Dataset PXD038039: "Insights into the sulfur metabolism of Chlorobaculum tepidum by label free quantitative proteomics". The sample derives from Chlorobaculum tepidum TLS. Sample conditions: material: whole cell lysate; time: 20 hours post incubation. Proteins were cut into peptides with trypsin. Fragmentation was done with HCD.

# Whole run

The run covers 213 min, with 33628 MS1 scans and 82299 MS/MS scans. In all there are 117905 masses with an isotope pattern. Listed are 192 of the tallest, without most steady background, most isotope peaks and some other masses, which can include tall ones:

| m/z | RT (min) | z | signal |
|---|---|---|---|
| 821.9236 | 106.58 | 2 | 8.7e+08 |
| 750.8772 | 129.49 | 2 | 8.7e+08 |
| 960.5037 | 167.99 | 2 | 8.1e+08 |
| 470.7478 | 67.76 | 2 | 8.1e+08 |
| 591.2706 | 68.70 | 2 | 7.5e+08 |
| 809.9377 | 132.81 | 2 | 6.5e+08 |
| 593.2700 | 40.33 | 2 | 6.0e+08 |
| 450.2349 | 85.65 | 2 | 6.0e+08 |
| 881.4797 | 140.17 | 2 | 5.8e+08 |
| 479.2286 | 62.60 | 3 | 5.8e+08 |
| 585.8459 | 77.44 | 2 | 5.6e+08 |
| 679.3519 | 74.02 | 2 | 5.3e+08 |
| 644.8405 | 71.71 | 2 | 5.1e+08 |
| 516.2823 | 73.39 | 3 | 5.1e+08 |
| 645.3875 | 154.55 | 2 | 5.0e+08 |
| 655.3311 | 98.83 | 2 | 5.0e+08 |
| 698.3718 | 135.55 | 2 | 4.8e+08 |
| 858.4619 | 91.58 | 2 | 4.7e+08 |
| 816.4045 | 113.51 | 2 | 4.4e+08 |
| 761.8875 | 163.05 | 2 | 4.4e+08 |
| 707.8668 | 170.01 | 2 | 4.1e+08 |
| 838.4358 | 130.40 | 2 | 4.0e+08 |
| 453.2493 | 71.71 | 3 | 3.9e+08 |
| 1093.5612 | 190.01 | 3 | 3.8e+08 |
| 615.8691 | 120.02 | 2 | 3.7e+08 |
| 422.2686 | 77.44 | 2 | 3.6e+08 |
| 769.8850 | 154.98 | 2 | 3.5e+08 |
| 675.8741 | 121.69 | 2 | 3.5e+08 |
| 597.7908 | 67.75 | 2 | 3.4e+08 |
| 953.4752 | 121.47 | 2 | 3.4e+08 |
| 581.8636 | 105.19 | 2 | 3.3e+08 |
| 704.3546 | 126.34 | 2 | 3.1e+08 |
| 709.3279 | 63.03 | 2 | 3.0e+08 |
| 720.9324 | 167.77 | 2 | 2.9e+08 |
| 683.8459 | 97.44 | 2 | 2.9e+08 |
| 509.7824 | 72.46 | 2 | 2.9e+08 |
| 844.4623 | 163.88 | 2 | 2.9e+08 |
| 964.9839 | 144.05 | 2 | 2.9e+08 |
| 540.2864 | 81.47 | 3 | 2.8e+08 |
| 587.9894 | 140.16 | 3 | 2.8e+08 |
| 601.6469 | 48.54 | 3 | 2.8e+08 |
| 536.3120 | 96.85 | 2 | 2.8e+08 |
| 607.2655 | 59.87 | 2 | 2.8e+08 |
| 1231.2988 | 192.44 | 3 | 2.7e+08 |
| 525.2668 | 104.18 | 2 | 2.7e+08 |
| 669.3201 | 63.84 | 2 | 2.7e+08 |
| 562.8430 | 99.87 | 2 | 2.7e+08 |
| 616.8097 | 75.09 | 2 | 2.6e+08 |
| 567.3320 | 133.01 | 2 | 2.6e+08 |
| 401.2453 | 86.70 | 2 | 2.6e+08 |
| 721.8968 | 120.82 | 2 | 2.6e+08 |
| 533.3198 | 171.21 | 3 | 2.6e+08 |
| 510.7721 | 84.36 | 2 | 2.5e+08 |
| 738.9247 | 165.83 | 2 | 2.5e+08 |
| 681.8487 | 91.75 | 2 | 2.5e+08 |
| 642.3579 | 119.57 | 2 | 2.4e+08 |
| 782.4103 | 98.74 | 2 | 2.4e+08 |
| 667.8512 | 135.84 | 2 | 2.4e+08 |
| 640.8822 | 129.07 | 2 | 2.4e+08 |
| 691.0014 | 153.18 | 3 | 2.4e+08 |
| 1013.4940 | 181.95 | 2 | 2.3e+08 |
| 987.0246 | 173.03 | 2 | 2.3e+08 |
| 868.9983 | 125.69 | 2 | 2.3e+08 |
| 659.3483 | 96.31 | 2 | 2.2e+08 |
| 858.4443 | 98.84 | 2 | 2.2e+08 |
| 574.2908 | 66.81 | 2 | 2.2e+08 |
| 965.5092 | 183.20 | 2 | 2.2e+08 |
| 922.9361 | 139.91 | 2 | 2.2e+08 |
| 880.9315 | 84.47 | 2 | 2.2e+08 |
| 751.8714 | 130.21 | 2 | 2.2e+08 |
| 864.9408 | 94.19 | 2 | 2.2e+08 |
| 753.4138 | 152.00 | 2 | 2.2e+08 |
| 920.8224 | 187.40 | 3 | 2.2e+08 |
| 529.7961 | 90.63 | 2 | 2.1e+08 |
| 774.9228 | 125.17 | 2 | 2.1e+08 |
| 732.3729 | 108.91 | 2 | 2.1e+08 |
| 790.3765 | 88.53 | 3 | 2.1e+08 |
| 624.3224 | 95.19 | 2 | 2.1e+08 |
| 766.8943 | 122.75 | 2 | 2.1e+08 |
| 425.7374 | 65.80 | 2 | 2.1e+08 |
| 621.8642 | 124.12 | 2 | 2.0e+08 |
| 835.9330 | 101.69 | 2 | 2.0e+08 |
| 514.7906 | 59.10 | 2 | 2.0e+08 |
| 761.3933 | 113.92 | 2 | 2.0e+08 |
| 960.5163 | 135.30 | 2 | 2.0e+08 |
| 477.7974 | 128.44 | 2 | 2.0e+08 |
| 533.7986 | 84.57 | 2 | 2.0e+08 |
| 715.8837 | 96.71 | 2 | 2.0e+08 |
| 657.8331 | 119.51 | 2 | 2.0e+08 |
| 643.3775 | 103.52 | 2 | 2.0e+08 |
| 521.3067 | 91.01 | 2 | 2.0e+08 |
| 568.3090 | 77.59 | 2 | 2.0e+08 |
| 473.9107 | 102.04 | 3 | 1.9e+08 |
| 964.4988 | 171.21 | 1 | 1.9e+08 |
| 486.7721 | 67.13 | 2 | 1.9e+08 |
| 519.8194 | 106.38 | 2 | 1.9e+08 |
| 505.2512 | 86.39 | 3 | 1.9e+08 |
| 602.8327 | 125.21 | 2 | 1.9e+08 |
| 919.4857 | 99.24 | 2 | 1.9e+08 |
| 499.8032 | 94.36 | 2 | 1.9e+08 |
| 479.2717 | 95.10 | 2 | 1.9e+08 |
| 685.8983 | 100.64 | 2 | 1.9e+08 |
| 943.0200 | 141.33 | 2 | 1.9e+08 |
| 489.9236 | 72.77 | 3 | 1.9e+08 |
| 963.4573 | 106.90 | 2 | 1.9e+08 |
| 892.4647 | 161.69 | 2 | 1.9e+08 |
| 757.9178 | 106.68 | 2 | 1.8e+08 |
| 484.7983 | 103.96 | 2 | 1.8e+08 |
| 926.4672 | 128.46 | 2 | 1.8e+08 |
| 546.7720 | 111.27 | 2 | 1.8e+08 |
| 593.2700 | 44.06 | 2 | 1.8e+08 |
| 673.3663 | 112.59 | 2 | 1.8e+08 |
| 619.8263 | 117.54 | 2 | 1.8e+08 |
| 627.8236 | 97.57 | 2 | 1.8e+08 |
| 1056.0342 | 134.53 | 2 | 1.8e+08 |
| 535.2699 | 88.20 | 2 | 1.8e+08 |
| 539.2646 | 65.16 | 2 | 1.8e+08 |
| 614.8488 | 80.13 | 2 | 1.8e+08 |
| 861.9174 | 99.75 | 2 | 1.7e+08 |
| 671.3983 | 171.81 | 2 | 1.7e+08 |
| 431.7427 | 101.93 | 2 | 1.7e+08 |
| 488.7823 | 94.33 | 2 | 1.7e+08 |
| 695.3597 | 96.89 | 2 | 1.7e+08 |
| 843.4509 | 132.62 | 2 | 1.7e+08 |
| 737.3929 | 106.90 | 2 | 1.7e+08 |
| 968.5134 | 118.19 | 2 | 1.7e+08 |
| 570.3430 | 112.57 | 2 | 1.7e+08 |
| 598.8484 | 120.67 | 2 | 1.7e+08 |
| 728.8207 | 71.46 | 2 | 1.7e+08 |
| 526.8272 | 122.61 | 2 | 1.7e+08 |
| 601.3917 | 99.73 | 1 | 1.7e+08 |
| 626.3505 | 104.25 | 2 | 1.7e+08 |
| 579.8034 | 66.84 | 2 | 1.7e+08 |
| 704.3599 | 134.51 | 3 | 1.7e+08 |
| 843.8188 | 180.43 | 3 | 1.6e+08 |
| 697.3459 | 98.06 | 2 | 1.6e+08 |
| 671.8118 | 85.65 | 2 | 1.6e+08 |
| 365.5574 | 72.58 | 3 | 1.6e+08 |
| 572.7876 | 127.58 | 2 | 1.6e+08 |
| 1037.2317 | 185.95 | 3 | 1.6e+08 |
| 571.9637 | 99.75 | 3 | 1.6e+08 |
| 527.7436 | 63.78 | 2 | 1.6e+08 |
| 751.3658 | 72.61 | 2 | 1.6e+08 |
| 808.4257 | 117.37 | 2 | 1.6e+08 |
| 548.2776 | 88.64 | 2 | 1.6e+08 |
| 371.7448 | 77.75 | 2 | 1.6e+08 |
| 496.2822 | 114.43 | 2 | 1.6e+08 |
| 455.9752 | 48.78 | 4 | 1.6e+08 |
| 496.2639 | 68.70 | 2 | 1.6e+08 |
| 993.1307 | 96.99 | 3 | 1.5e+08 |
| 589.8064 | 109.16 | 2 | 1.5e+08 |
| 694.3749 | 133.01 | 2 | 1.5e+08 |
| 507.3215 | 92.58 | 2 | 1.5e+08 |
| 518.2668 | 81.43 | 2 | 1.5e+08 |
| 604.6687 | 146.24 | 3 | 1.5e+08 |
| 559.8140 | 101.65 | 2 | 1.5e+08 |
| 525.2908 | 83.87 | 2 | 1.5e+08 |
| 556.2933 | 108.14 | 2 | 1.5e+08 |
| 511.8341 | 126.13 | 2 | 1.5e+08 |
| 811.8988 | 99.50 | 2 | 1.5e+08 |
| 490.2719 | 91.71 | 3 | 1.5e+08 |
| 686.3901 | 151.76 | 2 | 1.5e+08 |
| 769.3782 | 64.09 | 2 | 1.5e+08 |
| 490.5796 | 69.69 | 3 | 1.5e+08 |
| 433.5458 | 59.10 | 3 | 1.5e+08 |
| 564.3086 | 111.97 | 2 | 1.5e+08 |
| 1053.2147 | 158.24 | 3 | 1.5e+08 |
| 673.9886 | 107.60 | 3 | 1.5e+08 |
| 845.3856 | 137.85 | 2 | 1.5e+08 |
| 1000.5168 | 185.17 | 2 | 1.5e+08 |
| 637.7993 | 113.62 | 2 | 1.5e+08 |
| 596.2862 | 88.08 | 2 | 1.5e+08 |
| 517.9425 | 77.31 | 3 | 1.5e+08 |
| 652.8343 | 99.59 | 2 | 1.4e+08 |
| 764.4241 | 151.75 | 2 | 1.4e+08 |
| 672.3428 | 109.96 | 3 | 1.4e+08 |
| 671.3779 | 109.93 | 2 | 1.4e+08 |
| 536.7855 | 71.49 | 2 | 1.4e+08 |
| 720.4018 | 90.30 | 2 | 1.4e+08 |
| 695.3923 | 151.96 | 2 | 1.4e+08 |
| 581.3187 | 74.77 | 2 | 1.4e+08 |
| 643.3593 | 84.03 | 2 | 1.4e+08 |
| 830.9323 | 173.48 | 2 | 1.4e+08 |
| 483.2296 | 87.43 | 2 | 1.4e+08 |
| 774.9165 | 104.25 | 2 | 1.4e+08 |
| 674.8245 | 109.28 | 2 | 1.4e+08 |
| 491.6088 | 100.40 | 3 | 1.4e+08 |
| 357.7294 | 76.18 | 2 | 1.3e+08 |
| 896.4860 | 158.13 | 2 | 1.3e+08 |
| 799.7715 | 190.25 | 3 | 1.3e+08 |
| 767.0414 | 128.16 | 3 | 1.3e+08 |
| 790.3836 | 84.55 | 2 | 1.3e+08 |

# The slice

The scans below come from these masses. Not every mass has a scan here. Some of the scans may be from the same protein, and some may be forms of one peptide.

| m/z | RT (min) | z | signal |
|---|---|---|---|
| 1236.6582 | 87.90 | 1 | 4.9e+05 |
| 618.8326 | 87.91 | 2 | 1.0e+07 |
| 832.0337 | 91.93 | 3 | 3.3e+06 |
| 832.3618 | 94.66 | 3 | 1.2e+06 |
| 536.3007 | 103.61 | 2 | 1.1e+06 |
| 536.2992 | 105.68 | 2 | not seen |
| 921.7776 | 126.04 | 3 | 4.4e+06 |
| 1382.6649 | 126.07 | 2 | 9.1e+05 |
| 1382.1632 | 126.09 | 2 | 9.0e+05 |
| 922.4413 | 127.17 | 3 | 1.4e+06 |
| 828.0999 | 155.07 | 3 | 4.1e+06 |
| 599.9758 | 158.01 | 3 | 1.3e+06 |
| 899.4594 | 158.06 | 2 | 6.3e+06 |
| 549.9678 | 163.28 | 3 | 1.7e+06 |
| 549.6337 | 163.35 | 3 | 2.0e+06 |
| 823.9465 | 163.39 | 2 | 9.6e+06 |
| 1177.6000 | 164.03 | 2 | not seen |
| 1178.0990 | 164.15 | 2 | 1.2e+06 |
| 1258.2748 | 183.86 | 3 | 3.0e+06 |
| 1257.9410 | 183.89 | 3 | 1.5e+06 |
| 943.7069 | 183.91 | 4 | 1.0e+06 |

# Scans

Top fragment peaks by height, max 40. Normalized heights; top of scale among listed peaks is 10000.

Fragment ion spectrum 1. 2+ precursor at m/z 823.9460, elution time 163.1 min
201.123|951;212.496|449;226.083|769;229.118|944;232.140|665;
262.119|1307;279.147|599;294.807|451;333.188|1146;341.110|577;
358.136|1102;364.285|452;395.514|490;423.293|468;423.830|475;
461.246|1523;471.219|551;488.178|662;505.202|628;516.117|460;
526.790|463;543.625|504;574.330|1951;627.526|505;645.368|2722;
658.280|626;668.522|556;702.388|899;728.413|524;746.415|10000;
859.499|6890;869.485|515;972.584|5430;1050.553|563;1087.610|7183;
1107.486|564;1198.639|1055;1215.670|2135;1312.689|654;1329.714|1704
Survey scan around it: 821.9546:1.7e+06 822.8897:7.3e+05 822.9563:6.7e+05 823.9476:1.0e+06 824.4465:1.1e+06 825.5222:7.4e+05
Likeliest peptide: GLFNQDLITALQTGR (very strong, 99%)
Protein: Helicase HerA central domain-containing protein (CT1915, Q8KB74)
Peak identities:
201.123|951 = int(DL-CO);212.496|449 = ?;226.083|769 = ?;229.118|944 = int(DL);232.140|665 = y2;
262.119|1307 = int(FN);279.147|599 = ?;294.807|451 = ?;333.188|1146 = y3;341.110|577 = ?;
358.136|1102 = int(NQD);364.285|452 = ?;395.514|490 = ?;423.293|468 = ?;423.830|475 = ?;
461.246|1523 = y4;471.219|551 = int(NQDL);488.178|662 = ?;505.202|628 = int(FNQD);516.117|460 = ?;
526.790|463 = ?;543.625|504 = ?;574.330|1951 = y5;627.526|505 = ?;645.368|2722 = y6;
658.280|626 = b6-NH3;668.522|556 = ?;702.388|899 = ?;728.413|524 = ?;746.415|10000 = y7;
859.499|6890 = y8;869.485|515 = ?;972.584|5430 = y9;1050.553|563 = ?;1087.610|7183 = y10;
1107.486|564 = ?;1198.639|1055 = y11-NH3;1215.670|2135 = y11;1312.689|654 = y12-NH3;1329.714|1704 = y12

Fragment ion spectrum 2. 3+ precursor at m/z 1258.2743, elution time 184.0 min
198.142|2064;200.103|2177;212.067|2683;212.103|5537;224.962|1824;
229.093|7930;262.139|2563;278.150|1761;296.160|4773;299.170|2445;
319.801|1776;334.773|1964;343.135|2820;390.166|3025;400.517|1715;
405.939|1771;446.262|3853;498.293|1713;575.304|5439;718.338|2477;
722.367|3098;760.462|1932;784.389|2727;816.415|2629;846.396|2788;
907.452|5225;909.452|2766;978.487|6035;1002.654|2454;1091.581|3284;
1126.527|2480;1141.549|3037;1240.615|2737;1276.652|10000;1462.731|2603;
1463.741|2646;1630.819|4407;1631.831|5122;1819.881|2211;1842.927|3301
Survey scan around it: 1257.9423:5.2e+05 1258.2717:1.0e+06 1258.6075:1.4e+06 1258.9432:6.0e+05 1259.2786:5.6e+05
Likeliest peptide: NNNPPTPEYVSAAQVFSNPNPAWGQLANAFEALDK via the M+1 peak (strong, 85%); or something else (very weak, 15%)
Protein: Helicase HerA central domain-containing protein (CT1915, Q8KB74)
Peak identities:
198.142|2064 = ?;200.103|2177 = int(AQ);212.067|2683 = b2-NH3;212.103|5537 = int(NP);224.962|1824 = ?;
229.093|7930 = b2;262.139|2563 = y2;278.150|1761 = int(PPT-H2O);296.160|4773 = int(PPT);299.170|2445 = int(AQV);
319.801|1776 = ?;334.773|1964 = ?;343.135|2820 = b3;390.166|3025 = int(PEY);400.517|1715 = ?;
405.939|1771 = ?;446.262|3853 = y4;498.293|1713 = ?;575.304|5439 = y5;718.338|2477 = ?;
722.367|3098 = y6;760.462|1932 = ?;784.389|2727 = ?;816.415|2629 = ?;846.396|2788 = ?;
907.452|5225 = y8;909.452|2766 = ?;978.487|6035 = y9;1002.654|2454 = ?;1091.581|3284 = y10;
1126.527|2480 = ?;1141.549|3037 = ?;1240.615|2737 = ?;1276.652|10000 = y12;1462.731|2603 = y13;
1463.741|2646 = y13 isotope;1630.819|4407 = y15;1631.831|5122 = y15 isotope;1819.881|2211 = ?;1842.927|3301 = ?

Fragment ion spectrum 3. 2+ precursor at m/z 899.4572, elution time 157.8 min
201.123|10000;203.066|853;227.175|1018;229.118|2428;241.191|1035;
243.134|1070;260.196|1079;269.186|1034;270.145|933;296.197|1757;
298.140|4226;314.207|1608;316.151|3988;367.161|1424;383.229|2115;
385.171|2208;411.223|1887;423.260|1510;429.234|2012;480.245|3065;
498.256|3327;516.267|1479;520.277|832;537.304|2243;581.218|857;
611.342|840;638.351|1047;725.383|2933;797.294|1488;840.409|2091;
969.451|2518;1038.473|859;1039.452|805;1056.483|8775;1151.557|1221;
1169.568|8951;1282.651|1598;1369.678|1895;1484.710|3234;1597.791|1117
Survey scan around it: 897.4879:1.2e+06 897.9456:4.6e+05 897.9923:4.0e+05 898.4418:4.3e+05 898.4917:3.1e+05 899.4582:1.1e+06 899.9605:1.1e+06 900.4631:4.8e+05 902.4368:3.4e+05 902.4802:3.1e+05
Likeliest peptide: SIIDSILSEDSTNYIK (very strong, 99%)
Protein: Helicase HerA central domain-containing protein (CT1915, Q8KB74)
Peak identities:
201.123|10000 = b2;203.066|853 = int(DS);227.175|1018 = int(II);229.118|2428 = int(ID);241.191|1035 = ?;
243.134|1070 = ?;260.196|1079 = y2;269.186|1034 = ?;270.145|933 = ?;296.197|1757 = b3-H2O;
298.140|4226 = int(IDS-H2O);314.207|1608 = b3;316.151|3988 = int(IDS);367.161|1424 = ?;383.229|2115 = ?;
385.171|2208 = ?;411.223|1887 = b4-H2O;423.260|1510 = y3;429.234|2012 = b4;480.245|3065 = ?;
498.256|3327 = b5-H2O;516.267|1479 = b5;520.277|832 = y4-NH3;537.304|2243 = y4;581.218|857 = ?;
611.342|840 = b6-H2O;638.351|1047 = y5;725.383|2933 = y6;797.294|1488 = ?;840.409|2091 = y7;
969.451|2518 = y8;1038.473|859 = y9-H2O;1039.452|805 = y9-NH3;1056.483|8775 = y9;1151.557|1221 = y10-H2O;
1169.568|8951 = y10;1282.651|1598 = y11;1369.678|1895 = y12;1484.710|3234 = y13;1597.791|1117 = y14

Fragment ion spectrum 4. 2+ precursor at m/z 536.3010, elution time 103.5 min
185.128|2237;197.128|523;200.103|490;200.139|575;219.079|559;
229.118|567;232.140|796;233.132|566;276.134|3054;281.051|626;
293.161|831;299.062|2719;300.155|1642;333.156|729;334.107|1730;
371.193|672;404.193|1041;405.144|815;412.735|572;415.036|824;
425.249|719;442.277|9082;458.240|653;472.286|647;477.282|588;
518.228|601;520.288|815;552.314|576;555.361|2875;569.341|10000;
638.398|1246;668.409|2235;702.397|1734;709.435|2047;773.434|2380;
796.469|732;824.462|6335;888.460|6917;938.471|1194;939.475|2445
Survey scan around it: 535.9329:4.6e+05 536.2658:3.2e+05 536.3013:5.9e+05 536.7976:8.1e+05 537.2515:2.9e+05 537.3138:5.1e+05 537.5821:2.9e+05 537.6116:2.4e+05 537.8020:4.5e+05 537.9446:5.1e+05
Likeliest peptide: AGFQVPPSLR (strong, 90%)
Protein: Helicase HerA central domain-containing protein (CT1915, Q8KB74)
Peak identities:
185.128|2237 = ?;197.128|523 = ?;200.103|490 = ?;200.139|575 = ?;219.079|559 = ?;
229.118|567 = ?;232.140|796 = ?;233.132|566 = ?;276.134|3054 = b3;281.051|626 = ?;
293.161|831 = ?;299.062|2719 = ?;300.155|1642 = ?;333.156|729 = int(GFQ);334.107|1730 = ?;
371.193|672 = ?;404.193|1041 = b4;405.144|815 = ?;412.735|572 = ?;415.036|824 = ?;
425.249|719 = ?;442.277|9082 = ?;458.240|653 = ?;472.286|647 = y4;477.282|588 = ?;
518.228|601 = ?;520.288|815 = ?;552.314|576 = y5-NH3;555.361|2875 = ?;569.341|10000 = y5;
638.398|1246 = ?;668.409|2235 = y6;702.397|1734 = ?;709.435|2047 = ?;773.434|2380 = ?;
796.469|732 = y7;824.462|6335 = ?;888.460|6917 = ?;938.471|1194 = ?;939.475|2445 = ?
Probable co-eluting peptide: AIDAM(ox)IPIGR (2+, m/z 536.80): b2 185.128, y2 232.140, b3 300.155, b4 371.193, y4 442.277, b5 518.228, y5 555.361, y6 702.397, y7 773.434, y8 888.460

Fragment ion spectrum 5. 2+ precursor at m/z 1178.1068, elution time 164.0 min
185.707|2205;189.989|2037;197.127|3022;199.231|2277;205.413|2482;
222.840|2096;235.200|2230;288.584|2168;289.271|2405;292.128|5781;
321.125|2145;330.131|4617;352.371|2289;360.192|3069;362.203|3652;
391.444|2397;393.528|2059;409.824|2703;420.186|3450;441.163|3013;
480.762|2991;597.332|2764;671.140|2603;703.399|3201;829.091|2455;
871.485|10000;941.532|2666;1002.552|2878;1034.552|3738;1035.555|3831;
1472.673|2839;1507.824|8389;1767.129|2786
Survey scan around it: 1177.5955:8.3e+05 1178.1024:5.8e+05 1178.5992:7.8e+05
Likeliest peptide: YQQVDDVPVYIYPADLLSQK via the M+1 peak (strong, 90%)
Protein: Helicase HerA central domain-containing protein (CT1915, Q8KB74)
Peak identities:
185.707|2205 = ?;189.989|2037 = ?;197.127|3022 = ?;199.231|2277 = ?;205.413|2482 = ?;
222.840|2096 = ?;235.200|2230 = ?;288.584|2168 = ?;289.271|2405 = ?;292.128|5781 = b2;
321.125|2145 = ?;330.131|4617 = int(VDD);352.371|2289 = ?;360.192|3069 = int(PVY);362.203|3652 = y3;
391.444|2397 = ?;393.528|2059 = ?;409.824|2703 = ?;420.186|3450 = b3;441.163|3013 = ?;
480.762|2991 = ?;597.332|2764 = ?;671.140|2603 = ?;703.399|3201 = y6;829.091|2455 = ?;
871.485|10000 = y8;941.532|2666 = ?;1002.552|2878 = ?;1034.552|3738 = y9;1035.555|3831 = y9 isotope;
1472.673|2839 = ?;1507.824|8389 = ?;1767.129|2786 = ?

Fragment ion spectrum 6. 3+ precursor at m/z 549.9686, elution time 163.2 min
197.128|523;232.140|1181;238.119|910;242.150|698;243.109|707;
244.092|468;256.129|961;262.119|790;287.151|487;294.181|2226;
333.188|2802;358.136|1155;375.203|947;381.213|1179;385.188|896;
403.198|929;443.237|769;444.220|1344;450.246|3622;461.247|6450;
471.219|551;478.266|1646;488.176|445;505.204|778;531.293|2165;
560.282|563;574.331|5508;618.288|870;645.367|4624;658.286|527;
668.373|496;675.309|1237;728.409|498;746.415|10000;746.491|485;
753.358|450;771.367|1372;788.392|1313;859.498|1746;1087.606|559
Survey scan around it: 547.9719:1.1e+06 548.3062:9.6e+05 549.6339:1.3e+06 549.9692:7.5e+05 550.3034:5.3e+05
Likeliest peptide: GLFNQDLITALQTGR via the M+1 peak (very strong, 99%)
Protein: Helicase HerA central domain-containing protein (CT1915, Q8KB74)
Peak identities:
197.128|523 = ?;232.140|1181 = y2;238.119|910 = ?;242.150|698 = int(LQ);243.109|707 = int(NQ);
244.092|468 = int(QD);256.129|961 = ?;262.119|790 = int(FN);287.151|487 = ?;294.181|2226 = ?;
333.188|2802 = y3;358.136|1155 = int(NQD);375.203|947 = int(LFN);381.213|1179 = ?;385.188|896 = ?;
403.198|929 = ?;443.237|769 = y4-H2O;444.220|1344 = y4-NH3;450.246|3622 = ?;461.247|6450 = y4;
471.219|551 = int(NQDL);478.266|1646 = ?;488.176|445 = ?;505.204|778 = int(FNQD);531.293|2165 = ?;
560.282|563 = b5;574.331|5508 = y5;618.288|870 = ?;645.367|4624 = y6;658.286|527 = b6-NH3;
668.373|496 = ?;675.309|1237 = b6;728.409|498 = y7-H2O;746.415|10000 = y7;746.491|485 = ?;
753.358|450 = ?;771.367|1372 = b7-NH3;788.392|1313 = b7;859.498|1746 = y8;1087.606|559 = y10

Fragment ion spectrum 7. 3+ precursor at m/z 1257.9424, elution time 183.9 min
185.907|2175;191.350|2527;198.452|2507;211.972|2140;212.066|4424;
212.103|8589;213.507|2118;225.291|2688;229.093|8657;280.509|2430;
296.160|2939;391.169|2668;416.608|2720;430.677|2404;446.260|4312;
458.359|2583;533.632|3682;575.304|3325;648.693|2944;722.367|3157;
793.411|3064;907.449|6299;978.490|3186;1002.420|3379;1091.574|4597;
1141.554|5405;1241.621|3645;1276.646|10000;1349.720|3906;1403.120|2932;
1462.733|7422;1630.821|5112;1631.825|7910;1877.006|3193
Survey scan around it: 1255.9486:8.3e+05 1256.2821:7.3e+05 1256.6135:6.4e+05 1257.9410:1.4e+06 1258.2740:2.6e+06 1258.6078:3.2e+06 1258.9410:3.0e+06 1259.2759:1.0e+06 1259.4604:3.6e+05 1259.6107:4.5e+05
Likeliest peptide: NNNPPTPEYVSAAQVFSNPNPAWGQLANAFEALDK (strong, 90%)
Protein: Helicase HerA central domain-containing protein (CT1915, Q8KB74)
Peak identities:
185.907|2175 = ?;191.350|2527 = ?;198.452|2507 = ?;211.972|2140 = ?;212.066|4424 = b2-NH3;
212.103|8589 = int(NP);213.507|2118 = ?;225.291|2688 = ?;229.093|8657 = b2;280.509|2430 = ?;
296.160|2939 = int(PPT);391.169|2668 = ?;416.608|2720 = ?;430.677|2404 = ?;446.260|4312 = y4;
458.359|2583 = ?;533.632|3682 = ?;575.304|3325 = y5;648.693|2944 = ?;722.367|3157 = y6;
793.411|3064 = y7;907.449|6299 = y8;978.490|3186 = y9;1002.420|3379 = ?;1091.574|4597 = y10;
1141.554|5405 = ?;1241.621|3645 = ?;1276.646|10000 = y12;1349.720|3906 = ?;1403.120|2932 = ?;
1462.733|7422 = y13;1630.821|5112 = y15;1631.825|7910 = y15 isotope;1877.006|3193 = ?

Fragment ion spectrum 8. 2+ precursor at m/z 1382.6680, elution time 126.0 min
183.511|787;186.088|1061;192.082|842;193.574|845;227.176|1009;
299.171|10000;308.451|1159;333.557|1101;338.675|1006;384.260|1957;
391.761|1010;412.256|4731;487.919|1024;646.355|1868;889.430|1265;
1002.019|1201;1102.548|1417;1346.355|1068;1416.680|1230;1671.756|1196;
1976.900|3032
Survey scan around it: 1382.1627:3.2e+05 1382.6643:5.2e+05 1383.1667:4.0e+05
Likeliest peptide: IGQIIFDPNGEYANENVQDNNSALK via the M+1 peak (strong, 90%)
Protein: Helicase HerA central domain-containing protein (CT1915, Q8KB74)
Peak identities:
183.511|787 = ?;186.088|1061 = int(GQ);192.082|842 = ?;193.574|845 = ?;227.176|1009 = int(II);
299.171|10000 = b3;308.451|1159 = ?;333.557|1101 = ?;338.675|1006 = ?;384.260|1957 = a4;
391.761|1010 = ?;412.256|4731 = b4;487.919|1024 = ?;646.355|1868 = y6;889.430|1265 = y8;
1002.019|1201 = ?;1102.548|1417 = y10;1346.355|1068 = ?;1416.680|1230 = y13;1671.756|1196 = ?;
1976.900|3032 = y18

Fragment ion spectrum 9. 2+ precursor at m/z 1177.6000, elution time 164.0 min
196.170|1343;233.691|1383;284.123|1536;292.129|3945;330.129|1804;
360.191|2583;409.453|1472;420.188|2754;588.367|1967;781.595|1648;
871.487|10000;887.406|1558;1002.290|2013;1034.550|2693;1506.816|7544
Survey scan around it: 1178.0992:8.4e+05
Likeliest peptide: YQQVDDVPVYIYPADLLSQK (strong, 90%)
Protein: Helicase HerA central domain-containing protein (CT1915, Q8KB74)
Peak identities:
196.170|1343 = ?;233.691|1383 = ?;284.123|1536 = int(PAD);292.129|3945 = b2;330.129|1804 = int(VDD);
360.191|2583 = int(PVY);409.453|1472 = ?;420.188|2754 = b3;588.367|1967 = y5;781.595|1648 = ?;
871.487|10000 = y8;887.406|1558 = ?;1002.290|2013 = ?;1034.550|2693 = y9;1506.816|7544 = y13

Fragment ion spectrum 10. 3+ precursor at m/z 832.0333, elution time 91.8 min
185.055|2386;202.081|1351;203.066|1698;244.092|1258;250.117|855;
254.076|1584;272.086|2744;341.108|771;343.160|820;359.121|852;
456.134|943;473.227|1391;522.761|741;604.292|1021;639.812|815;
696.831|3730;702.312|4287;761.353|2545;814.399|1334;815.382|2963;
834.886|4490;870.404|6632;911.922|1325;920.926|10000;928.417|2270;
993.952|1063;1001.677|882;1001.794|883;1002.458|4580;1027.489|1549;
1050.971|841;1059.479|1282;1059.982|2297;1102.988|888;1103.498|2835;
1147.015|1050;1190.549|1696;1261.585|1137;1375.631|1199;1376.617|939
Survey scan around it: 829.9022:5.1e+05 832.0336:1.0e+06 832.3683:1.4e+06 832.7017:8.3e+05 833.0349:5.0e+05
Likeliest peptide: DSSSNYTAFENAYVSRPNGSGDR (very strong, 99%)
Protein: Helicase HerA central domain-containing protein (CT1915, Q8KB74)
Peak identities:
185.055|2386 = b2-H2O;202.081|1351 = int(SN);203.066|1698 = b2;244.092|1258 = int(EN);250.117|855 = ?;
254.076|1584 = ?;272.086|2744 = b3-H2O;341.108|771 = ?;343.160|820 = ?;359.121|852 = b4-H2O;
456.134|943 = ?;473.227|1391 = y9++;522.761|741 = y10++;604.292|1021 = y11++;639.812|815 = y12++;
696.831|3730 = y13++;702.312|4287 = y7;761.353|2545 = y14++;814.399|1334 = ?;815.382|2963 = ?;
834.886|4490 = y15++;870.404|6632 = y16++;911.922|1325 = y17-H2O++;920.926|10000 = y17++;928.417|2270 = y9-NH3;
993.952|1063 = y18-NH3++;1001.677|882 = ?;1001.794|883 = ?;1002.458|4580 = ?;1027.489|1549 = y10-NH3;
1050.971|841 = y19-NH3++;1059.479|1282 = y19++;1059.982|2297 = y19++ isotope;1102.988|888 = ?;1103.498|2835 = ?;
1147.015|1050 = ?;1190.549|1696 = y11-NH3;1261.585|1137 = y12-NH3;1375.631|1199 = y13-NH3;1376.617|939 = ?

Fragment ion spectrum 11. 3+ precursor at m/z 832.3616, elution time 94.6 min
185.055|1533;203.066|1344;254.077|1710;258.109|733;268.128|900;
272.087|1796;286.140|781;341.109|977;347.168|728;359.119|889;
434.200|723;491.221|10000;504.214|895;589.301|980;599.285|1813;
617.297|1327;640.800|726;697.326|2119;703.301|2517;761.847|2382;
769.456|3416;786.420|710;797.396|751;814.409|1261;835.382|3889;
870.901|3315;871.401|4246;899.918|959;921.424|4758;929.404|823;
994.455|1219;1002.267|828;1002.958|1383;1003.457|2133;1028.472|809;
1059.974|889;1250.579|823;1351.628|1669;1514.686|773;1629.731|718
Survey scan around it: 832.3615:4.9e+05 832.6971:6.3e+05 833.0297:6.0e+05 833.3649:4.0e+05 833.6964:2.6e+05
Relative to scan 10, the neutral mass is about 0.98 Da heavier. The peaks in common include scan 10's b2. Shifted by that mass, divided by the ion's charge: that scan's y7 to 703.301, y13++ to 697.326, y14++ to 761.847, y15++ to 835.382, y16++ to 870.901.
Likeliest peptide: DSSSNYTAFENAYVSRPN(deam)GSGDR (very strong, 98%)
Protein: Helicase HerA central domain-containing protein (CT1915, Q8KB74)
Peak identities:
185.055|1533 = b2-H2O;203.066|1344 = b2;254.077|1710 = ?;258.109|733 = ?;268.128|900 = ?;
272.087|1796 = b3-H2O;286.140|781 = ?;341.109|977 = ?;347.168|728 = y3;359.119|889 = b4-H2O;
434.200|723 = y4;491.221|10000 = y5;504.214|895 = ?;589.301|980 = ?;599.285|1813 = ?;
617.297|1327 = ?;640.800|726 = ?;697.326|2119 = y13++;703.301|2517 = y7;761.847|2382 = y14++;
769.456|3416 = ?;786.420|710 = ?;797.396|751 = ?;814.409|1261 = ?;835.382|3889 = y15++;
870.901|3315 = y16++;871.401|4246 = y16++ isotope;899.918|959 = ?;921.424|4758 = y17++;929.404|823 = y9-NH3;
994.455|1219 = ?;1002.267|828 = ?;1002.958|1383 = y18++;1003.457|2133 = y18++ isotope;1028.472|809 = y10-NH3;
1059.974|889 = y19++;1250.579|823 = ?;1351.628|1669 = ?;1514.686|773 = ?;1629.731|718 = ?

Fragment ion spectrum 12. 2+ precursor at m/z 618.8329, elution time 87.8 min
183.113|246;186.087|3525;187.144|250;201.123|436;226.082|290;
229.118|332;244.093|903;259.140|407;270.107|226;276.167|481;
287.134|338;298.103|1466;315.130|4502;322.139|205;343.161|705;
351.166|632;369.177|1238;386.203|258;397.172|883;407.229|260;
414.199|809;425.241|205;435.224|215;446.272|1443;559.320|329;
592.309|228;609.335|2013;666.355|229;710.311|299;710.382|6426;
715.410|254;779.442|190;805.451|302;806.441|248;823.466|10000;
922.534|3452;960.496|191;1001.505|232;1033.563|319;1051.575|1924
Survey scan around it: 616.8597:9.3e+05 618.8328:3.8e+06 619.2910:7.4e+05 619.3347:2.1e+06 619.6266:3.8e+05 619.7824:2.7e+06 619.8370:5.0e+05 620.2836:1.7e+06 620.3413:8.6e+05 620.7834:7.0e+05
Likeliest peptide: ANEVITYGITR (very strong, 99%)
Protein: Helicase HerA central domain-containing protein (CT1915, Q8KB74)
Peak identities:
183.113|246 = ?;186.087|3525 = b2;187.144|250 = ?;201.123|436 = int(EV-CO);226.082|290 = int(NE-H2O);
229.118|332 = int(EV);244.093|903 = int(NE);259.140|407 = y2-NH3;270.107|226 = ?;276.167|481 = y2;
287.134|338 = a3;298.103|1466 = b3-NH3;315.130|4502 = b3;322.139|205 = int(TYG);343.161|705 = int(NEV);
351.166|632 = ?;369.177|1238 = ?;386.203|258 = a4;397.172|883 = b4-NH3;407.229|260 = ?;
414.199|809 = b4;425.241|205 = ?;435.224|215 = int(ITYG);446.272|1443 = y4;559.320|329 = ?;
592.309|228 = y5-NH3;609.335|2013 = y5;666.355|229 = ?;710.311|299 = ?;710.382|6426 = y6;
715.410|254 = ?;779.442|190 = ?;805.451|302 = y7-H2O;806.441|248 = y7-NH3;823.466|10000 = y7;
922.534|3452 = y8;960.496|191 = ?;1001.505|232 = ?;1033.563|319 = y9-H2O;1051.575|1924 = y9

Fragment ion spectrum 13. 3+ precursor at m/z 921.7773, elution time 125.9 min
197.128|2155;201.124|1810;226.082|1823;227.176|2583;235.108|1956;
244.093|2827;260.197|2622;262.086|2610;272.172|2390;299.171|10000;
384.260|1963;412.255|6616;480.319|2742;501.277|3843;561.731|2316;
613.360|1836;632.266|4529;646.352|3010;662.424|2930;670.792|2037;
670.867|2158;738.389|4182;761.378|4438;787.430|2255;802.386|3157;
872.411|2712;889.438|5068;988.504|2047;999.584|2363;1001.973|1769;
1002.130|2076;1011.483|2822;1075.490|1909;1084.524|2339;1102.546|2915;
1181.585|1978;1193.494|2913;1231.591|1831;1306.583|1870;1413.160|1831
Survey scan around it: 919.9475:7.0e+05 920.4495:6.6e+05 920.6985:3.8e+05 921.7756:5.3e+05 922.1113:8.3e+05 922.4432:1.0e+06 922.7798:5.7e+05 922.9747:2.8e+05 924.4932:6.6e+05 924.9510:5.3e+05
Likeliest peptide: IGQIIFDPNGEYANENVQDNNSALK (strong, 90%)
Protein: Helicase HerA central domain-containing protein (CT1915, Q8KB74)
Peak identities:
197.128|2155 = ?;201.124|1810 = y4-NH3++;226.082|1823 = int(NE-H2O);227.176|2583 = int(II);235.108|1956 = int(YA);
244.093|2827 = int(NE);260.197|2622 = y2;262.086|2610 = ?;272.172|2390 = ?;299.171|10000 = b3;
384.260|1963 = a4;412.255|6616 = b4;480.319|2742 = ?;501.277|3843 = ?;561.731|2316 = ?;
613.360|1836 = ?;632.266|4529 = int(PNGEYA);646.352|3010 = y6;662.424|2930 = ?;670.792|2037 = ?;
670.867|2158 = ?;738.389|4182 = ?;761.378|4438 = y7;787.430|2255 = b7;802.386|3157 = ?;
872.411|2712 = y8-NH3;889.438|5068 = y8;988.504|2047 = y9;999.584|2363 = ?;1001.973|1769 = ?;
1002.130|2076 = ?;1011.483|2822 = ?;1075.490|1909 = ?;1084.524|2339 = ?;1102.546|2915 = y10;
1181.585|1978 = ?;1193.494|2913 = ?;1231.591|1831 = y11;1306.583|1870 = ?;1413.160|1831 = ?

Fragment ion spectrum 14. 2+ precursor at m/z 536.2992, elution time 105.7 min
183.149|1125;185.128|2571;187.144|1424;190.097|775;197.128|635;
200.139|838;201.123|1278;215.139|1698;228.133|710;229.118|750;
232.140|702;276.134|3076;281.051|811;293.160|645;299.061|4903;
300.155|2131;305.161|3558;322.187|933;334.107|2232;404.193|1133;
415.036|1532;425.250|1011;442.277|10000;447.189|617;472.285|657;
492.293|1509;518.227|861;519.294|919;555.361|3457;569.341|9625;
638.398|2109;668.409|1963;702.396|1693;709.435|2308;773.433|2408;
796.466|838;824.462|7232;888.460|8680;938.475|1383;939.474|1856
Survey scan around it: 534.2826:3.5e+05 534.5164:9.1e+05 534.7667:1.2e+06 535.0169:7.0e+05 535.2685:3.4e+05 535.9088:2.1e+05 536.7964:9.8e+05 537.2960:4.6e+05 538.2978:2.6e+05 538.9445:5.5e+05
The same precursor as scan 4, but 2 min later. Shared peaks include that scan's b3, b4, y4, y5, y6 and y7.
Likeliest peptide: AGFQVPPSLR (strong, 90%)
Protein: Helicase HerA central domain-containing protein (CT1915, Q8KB74)
Peak identities:
183.149|1125 = ?;185.128|2571 = ?;187.144|1424 = ?;190.097|775 = ?;197.128|635 = ?;
200.139|838 = ?;201.123|1278 = ?;215.139|1698 = ?;228.133|710 = ?;229.118|750 = ?;
232.140|702 = ?;276.134|3076 = b3;281.051|811 = ?;293.160|645 = ?;299.061|4903 = ?;
300.155|2131 = ?;305.161|3558 = ?;322.187|933 = ?;334.107|2232 = ?;404.193|1133 = b4;
415.036|1532 = ?;425.250|1011 = ?;442.277|10000 = ?;447.189|617 = ?;472.285|657 = y4;
492.293|1509 = ?;518.227|861 = ?;519.294|919 = ?;555.361|3457 = ?;569.341|9625 = y5;
638.398|2109 = ?;668.409|1963 = y6;702.396|1693 = ?;709.435|2308 = ?;773.433|2408 = ?;
796.466|838 = y7;824.462|7232 = ?;888.460|8680 = ?;938.475|1383 = ?;939.474|1856 = ?
Probable co-eluting peptide: AIDAM(ox)IPIGR (2+, m/z 536.80): b2 185.128, y2 232.140, b3 300.155, y4 442.277, b5 518.227, y5 555.361, y6 702.396, y7 773.433, y8 888.460

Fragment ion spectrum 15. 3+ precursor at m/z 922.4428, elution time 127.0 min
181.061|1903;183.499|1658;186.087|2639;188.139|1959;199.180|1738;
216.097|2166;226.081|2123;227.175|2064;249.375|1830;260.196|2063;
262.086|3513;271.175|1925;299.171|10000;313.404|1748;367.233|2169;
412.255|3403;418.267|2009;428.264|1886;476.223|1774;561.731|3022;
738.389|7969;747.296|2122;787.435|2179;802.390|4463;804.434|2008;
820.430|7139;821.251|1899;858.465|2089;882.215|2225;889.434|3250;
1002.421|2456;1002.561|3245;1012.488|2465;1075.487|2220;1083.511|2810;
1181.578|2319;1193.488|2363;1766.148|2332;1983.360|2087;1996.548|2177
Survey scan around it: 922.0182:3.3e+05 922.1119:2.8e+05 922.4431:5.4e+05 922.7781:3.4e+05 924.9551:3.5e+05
Likeliest peptide: IGQIIFDPN(deam)GEYANENVQDNNSALK via the M+1 peak (weak, 60%); or IGQIIFDPNGEYAN(deam)ENVQDNNSALK via the M+1 peak (very weak, 15%); or IGQIIFDPNGEYANEN(deam)VQDNNSALK via the M+1 peak (very weak, 15%); or something else (very weak, 10%)
Protein: Helicase HerA central domain-containing protein (CT1915, Q8KB74)
Peak identities (top candidate):
181.061|1903 = ?;183.499|1658 = ?;186.087|2639 = ?;188.139|1959 = ?;199.180|1738 = ?;
216.097|2166 = ?;226.081|2123 = ?;227.175|2064 = ?;249.375|1830 = ?;260.196|2063 = y2;
262.086|3513 = ?;271.175|1925 = a3;299.171|10000 = b3;313.404|1748 = ?;367.233|2169 = ?;
412.255|3403 = b4;418.267|2009 = y4;428.264|1886 = ?;476.223|1774 = ?;561.731|3022 = ?;
738.389|7969 = ?;747.296|2122 = ?;787.435|2179 = b7;802.390|4463 = ?;804.434|2008 = ?;
820.430|7139 = ?;821.251|1899 = ?;858.465|2089 = ?;882.215|2225 = ?;889.434|3250 = y8;
1002.421|2456 = ?;1002.561|3245 = ?;1012.488|2465 = ?;1075.487|2220 = ?;1083.511|2810 = ?;
1181.578|2319 = ?;1193.488|2363 = ?;1766.148|2332 = ?;1983.360|2087 = ?;1996.548|2177 = ?

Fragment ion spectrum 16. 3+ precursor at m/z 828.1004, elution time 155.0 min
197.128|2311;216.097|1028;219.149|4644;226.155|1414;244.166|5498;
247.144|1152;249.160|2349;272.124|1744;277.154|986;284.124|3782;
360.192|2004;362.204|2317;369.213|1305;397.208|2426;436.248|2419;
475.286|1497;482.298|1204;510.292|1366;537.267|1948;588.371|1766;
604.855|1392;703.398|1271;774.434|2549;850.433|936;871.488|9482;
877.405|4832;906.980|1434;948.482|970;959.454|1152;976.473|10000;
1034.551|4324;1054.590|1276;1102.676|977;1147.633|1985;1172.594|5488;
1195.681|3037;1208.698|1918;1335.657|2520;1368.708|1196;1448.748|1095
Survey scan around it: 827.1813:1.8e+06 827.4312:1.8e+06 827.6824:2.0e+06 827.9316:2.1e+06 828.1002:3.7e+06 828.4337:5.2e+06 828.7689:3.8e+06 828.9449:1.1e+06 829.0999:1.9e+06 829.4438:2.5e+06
Compared with scan 9, this peptide measures about 128.09 Da heavier. Recurring here: that scan's y5, y8 and y9.
Likeliest peptide: KYQQVDDVPVYIYPADLLSQK (very strong, 99%)
Protein: Helicase HerA central domain-containing protein (CT1915, Q8KB74)
Peak identities:
197.128|2311 = int(VP);216.097|1028 = int(SQ);219.149|4644 = ?;226.155|1414 = ?;244.166|5498 = ?;
247.144|1152 = ?;249.160|2349 = int(YI-CO);272.124|1744 = ?;277.154|986 = int(YI);284.124|3782 = int(PAD);
360.192|2004 = int(PVY);362.204|2317 = y3;369.213|1305 = ?;397.208|2426 = int(PADL);436.248|2419 = y8++;
475.286|1497 = y4;482.298|1204 = ?;510.292|1366 = int(PADLL);537.267|1948 = b9++;588.371|1766 = y5;
604.855|1392 = ?;703.398|1271 = y6;774.434|2549 = y7;850.433|936 = ?;871.488|9482 = y8;
877.405|4832 = b7;906.980|1434 = ?;948.482|970 = a8;959.454|1152 = b8-NH3;976.473|10000 = b8;
1034.551|4324 = y9;1054.590|1276 = ?;1102.676|977 = ?;1147.633|1985 = y10;1172.594|5488 = b10;
1195.681|3037 = ?;1208.698|1918 = ?;1335.657|2520 = b11;1368.708|1196 = ?;1448.748|1095 = b12

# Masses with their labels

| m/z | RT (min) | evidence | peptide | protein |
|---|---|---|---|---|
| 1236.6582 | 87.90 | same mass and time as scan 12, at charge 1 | ANEVITYGITR | Helicase HerA central domain-containing protein (Q8KB74) |
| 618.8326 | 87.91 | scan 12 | ANEVITYGITR | Helicase HerA central domain-containing protein (Q8KB74) |
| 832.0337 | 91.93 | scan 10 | DSSSNYTAFENAYVSRPNGSGDR | Helicase HerA central domain-containing protein (Q8KB74) |
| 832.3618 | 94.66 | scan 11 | DSSSNYTAFENAYVSRPN(deam)GSGDR | Helicase HerA central domain-containing protein (Q8KB74) |
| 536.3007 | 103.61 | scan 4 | AGFQVPPSLR | Helicase HerA central domain-containing protein (Q8KB74) |
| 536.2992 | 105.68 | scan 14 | AGFQVPPSLR | Helicase HerA central domain-containing protein (Q8KB74) |
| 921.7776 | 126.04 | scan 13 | IGQIIFDPNGEYANENVQDNNSALK | Helicase HerA central domain-containing protein (Q8KB74) |
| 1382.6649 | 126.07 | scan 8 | IGQIIFDPNGEYANENVQDNNSALK via the M+1 peak | Helicase HerA central domain-containing protein (Q8KB74) |
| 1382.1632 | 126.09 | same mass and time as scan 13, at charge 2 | IGQIIFDPNGEYANENVQDNNSALK | Helicase HerA central domain-containing protein (Q8KB74) |
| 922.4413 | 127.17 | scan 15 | IGQIIFDPN(deam)GEYANENVQDNNSALK via the M+1 peak (uncertain) | Helicase HerA central domain-containing protein (Q8KB74) |
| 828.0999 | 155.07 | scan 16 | KYQQVDDVPVYIYPADLLSQK | Helicase HerA central domain-containing protein (Q8KB74) |
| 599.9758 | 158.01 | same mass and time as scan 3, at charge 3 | SIIDSILSEDSTNYIK | Helicase HerA central domain-containing protein (Q8KB74) |
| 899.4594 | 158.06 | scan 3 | SIIDSILSEDSTNYIK | Helicase HerA central domain-containing protein (Q8KB74) |
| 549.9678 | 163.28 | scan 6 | GLFNQDLITALQTGR via the M+1 peak | Helicase HerA central domain-containing protein (Q8KB74) |
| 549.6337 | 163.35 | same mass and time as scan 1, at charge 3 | GLFNQDLITALQTGR | Helicase HerA central domain-containing protein (Q8KB74) |
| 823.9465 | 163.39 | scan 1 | GLFNQDLITALQTGR | Helicase HerA central domain-containing protein (Q8KB74) |
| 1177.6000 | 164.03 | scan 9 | YQQVDDVPVYIYPADLLSQK | Helicase HerA central domain-containing protein (Q8KB74) |
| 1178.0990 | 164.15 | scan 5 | YQQVDDVPVYIYPADLLSQK via the M+1 peak | Helicase HerA central domain-containing protein (Q8KB74) |
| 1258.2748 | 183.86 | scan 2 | NNNPPTPEYVSAAQVFSNPNPAWGQLANAFEALDK via the M+1 peak | Helicase HerA central domain-containing protein (Q8KB74) |
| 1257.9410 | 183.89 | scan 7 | NNNPPTPEYVSAAQVFSNPNPAWGQLANAFEALDK | Helicase HerA central domain-containing protein (Q8KB74) |
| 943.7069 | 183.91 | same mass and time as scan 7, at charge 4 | NNNPPTPEYVSAAQVFSNPNPAWGQLANAFEALDK | Helicase HerA central domain-containing protein (Q8KB74) |

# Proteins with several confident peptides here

- Scans 1, 2, 3, 4, 5, 6, 7, 8, 9, 10, 11, 12, 13, 14, 15 and 16: 9 peptides of Helicase HerA central domain-containing protein (CT1915, Q8KB74). These scans cover residues 227-247, 285-309, 321-331, 356-371, 406-415, 420-469 and 473-495 of its 701 residues.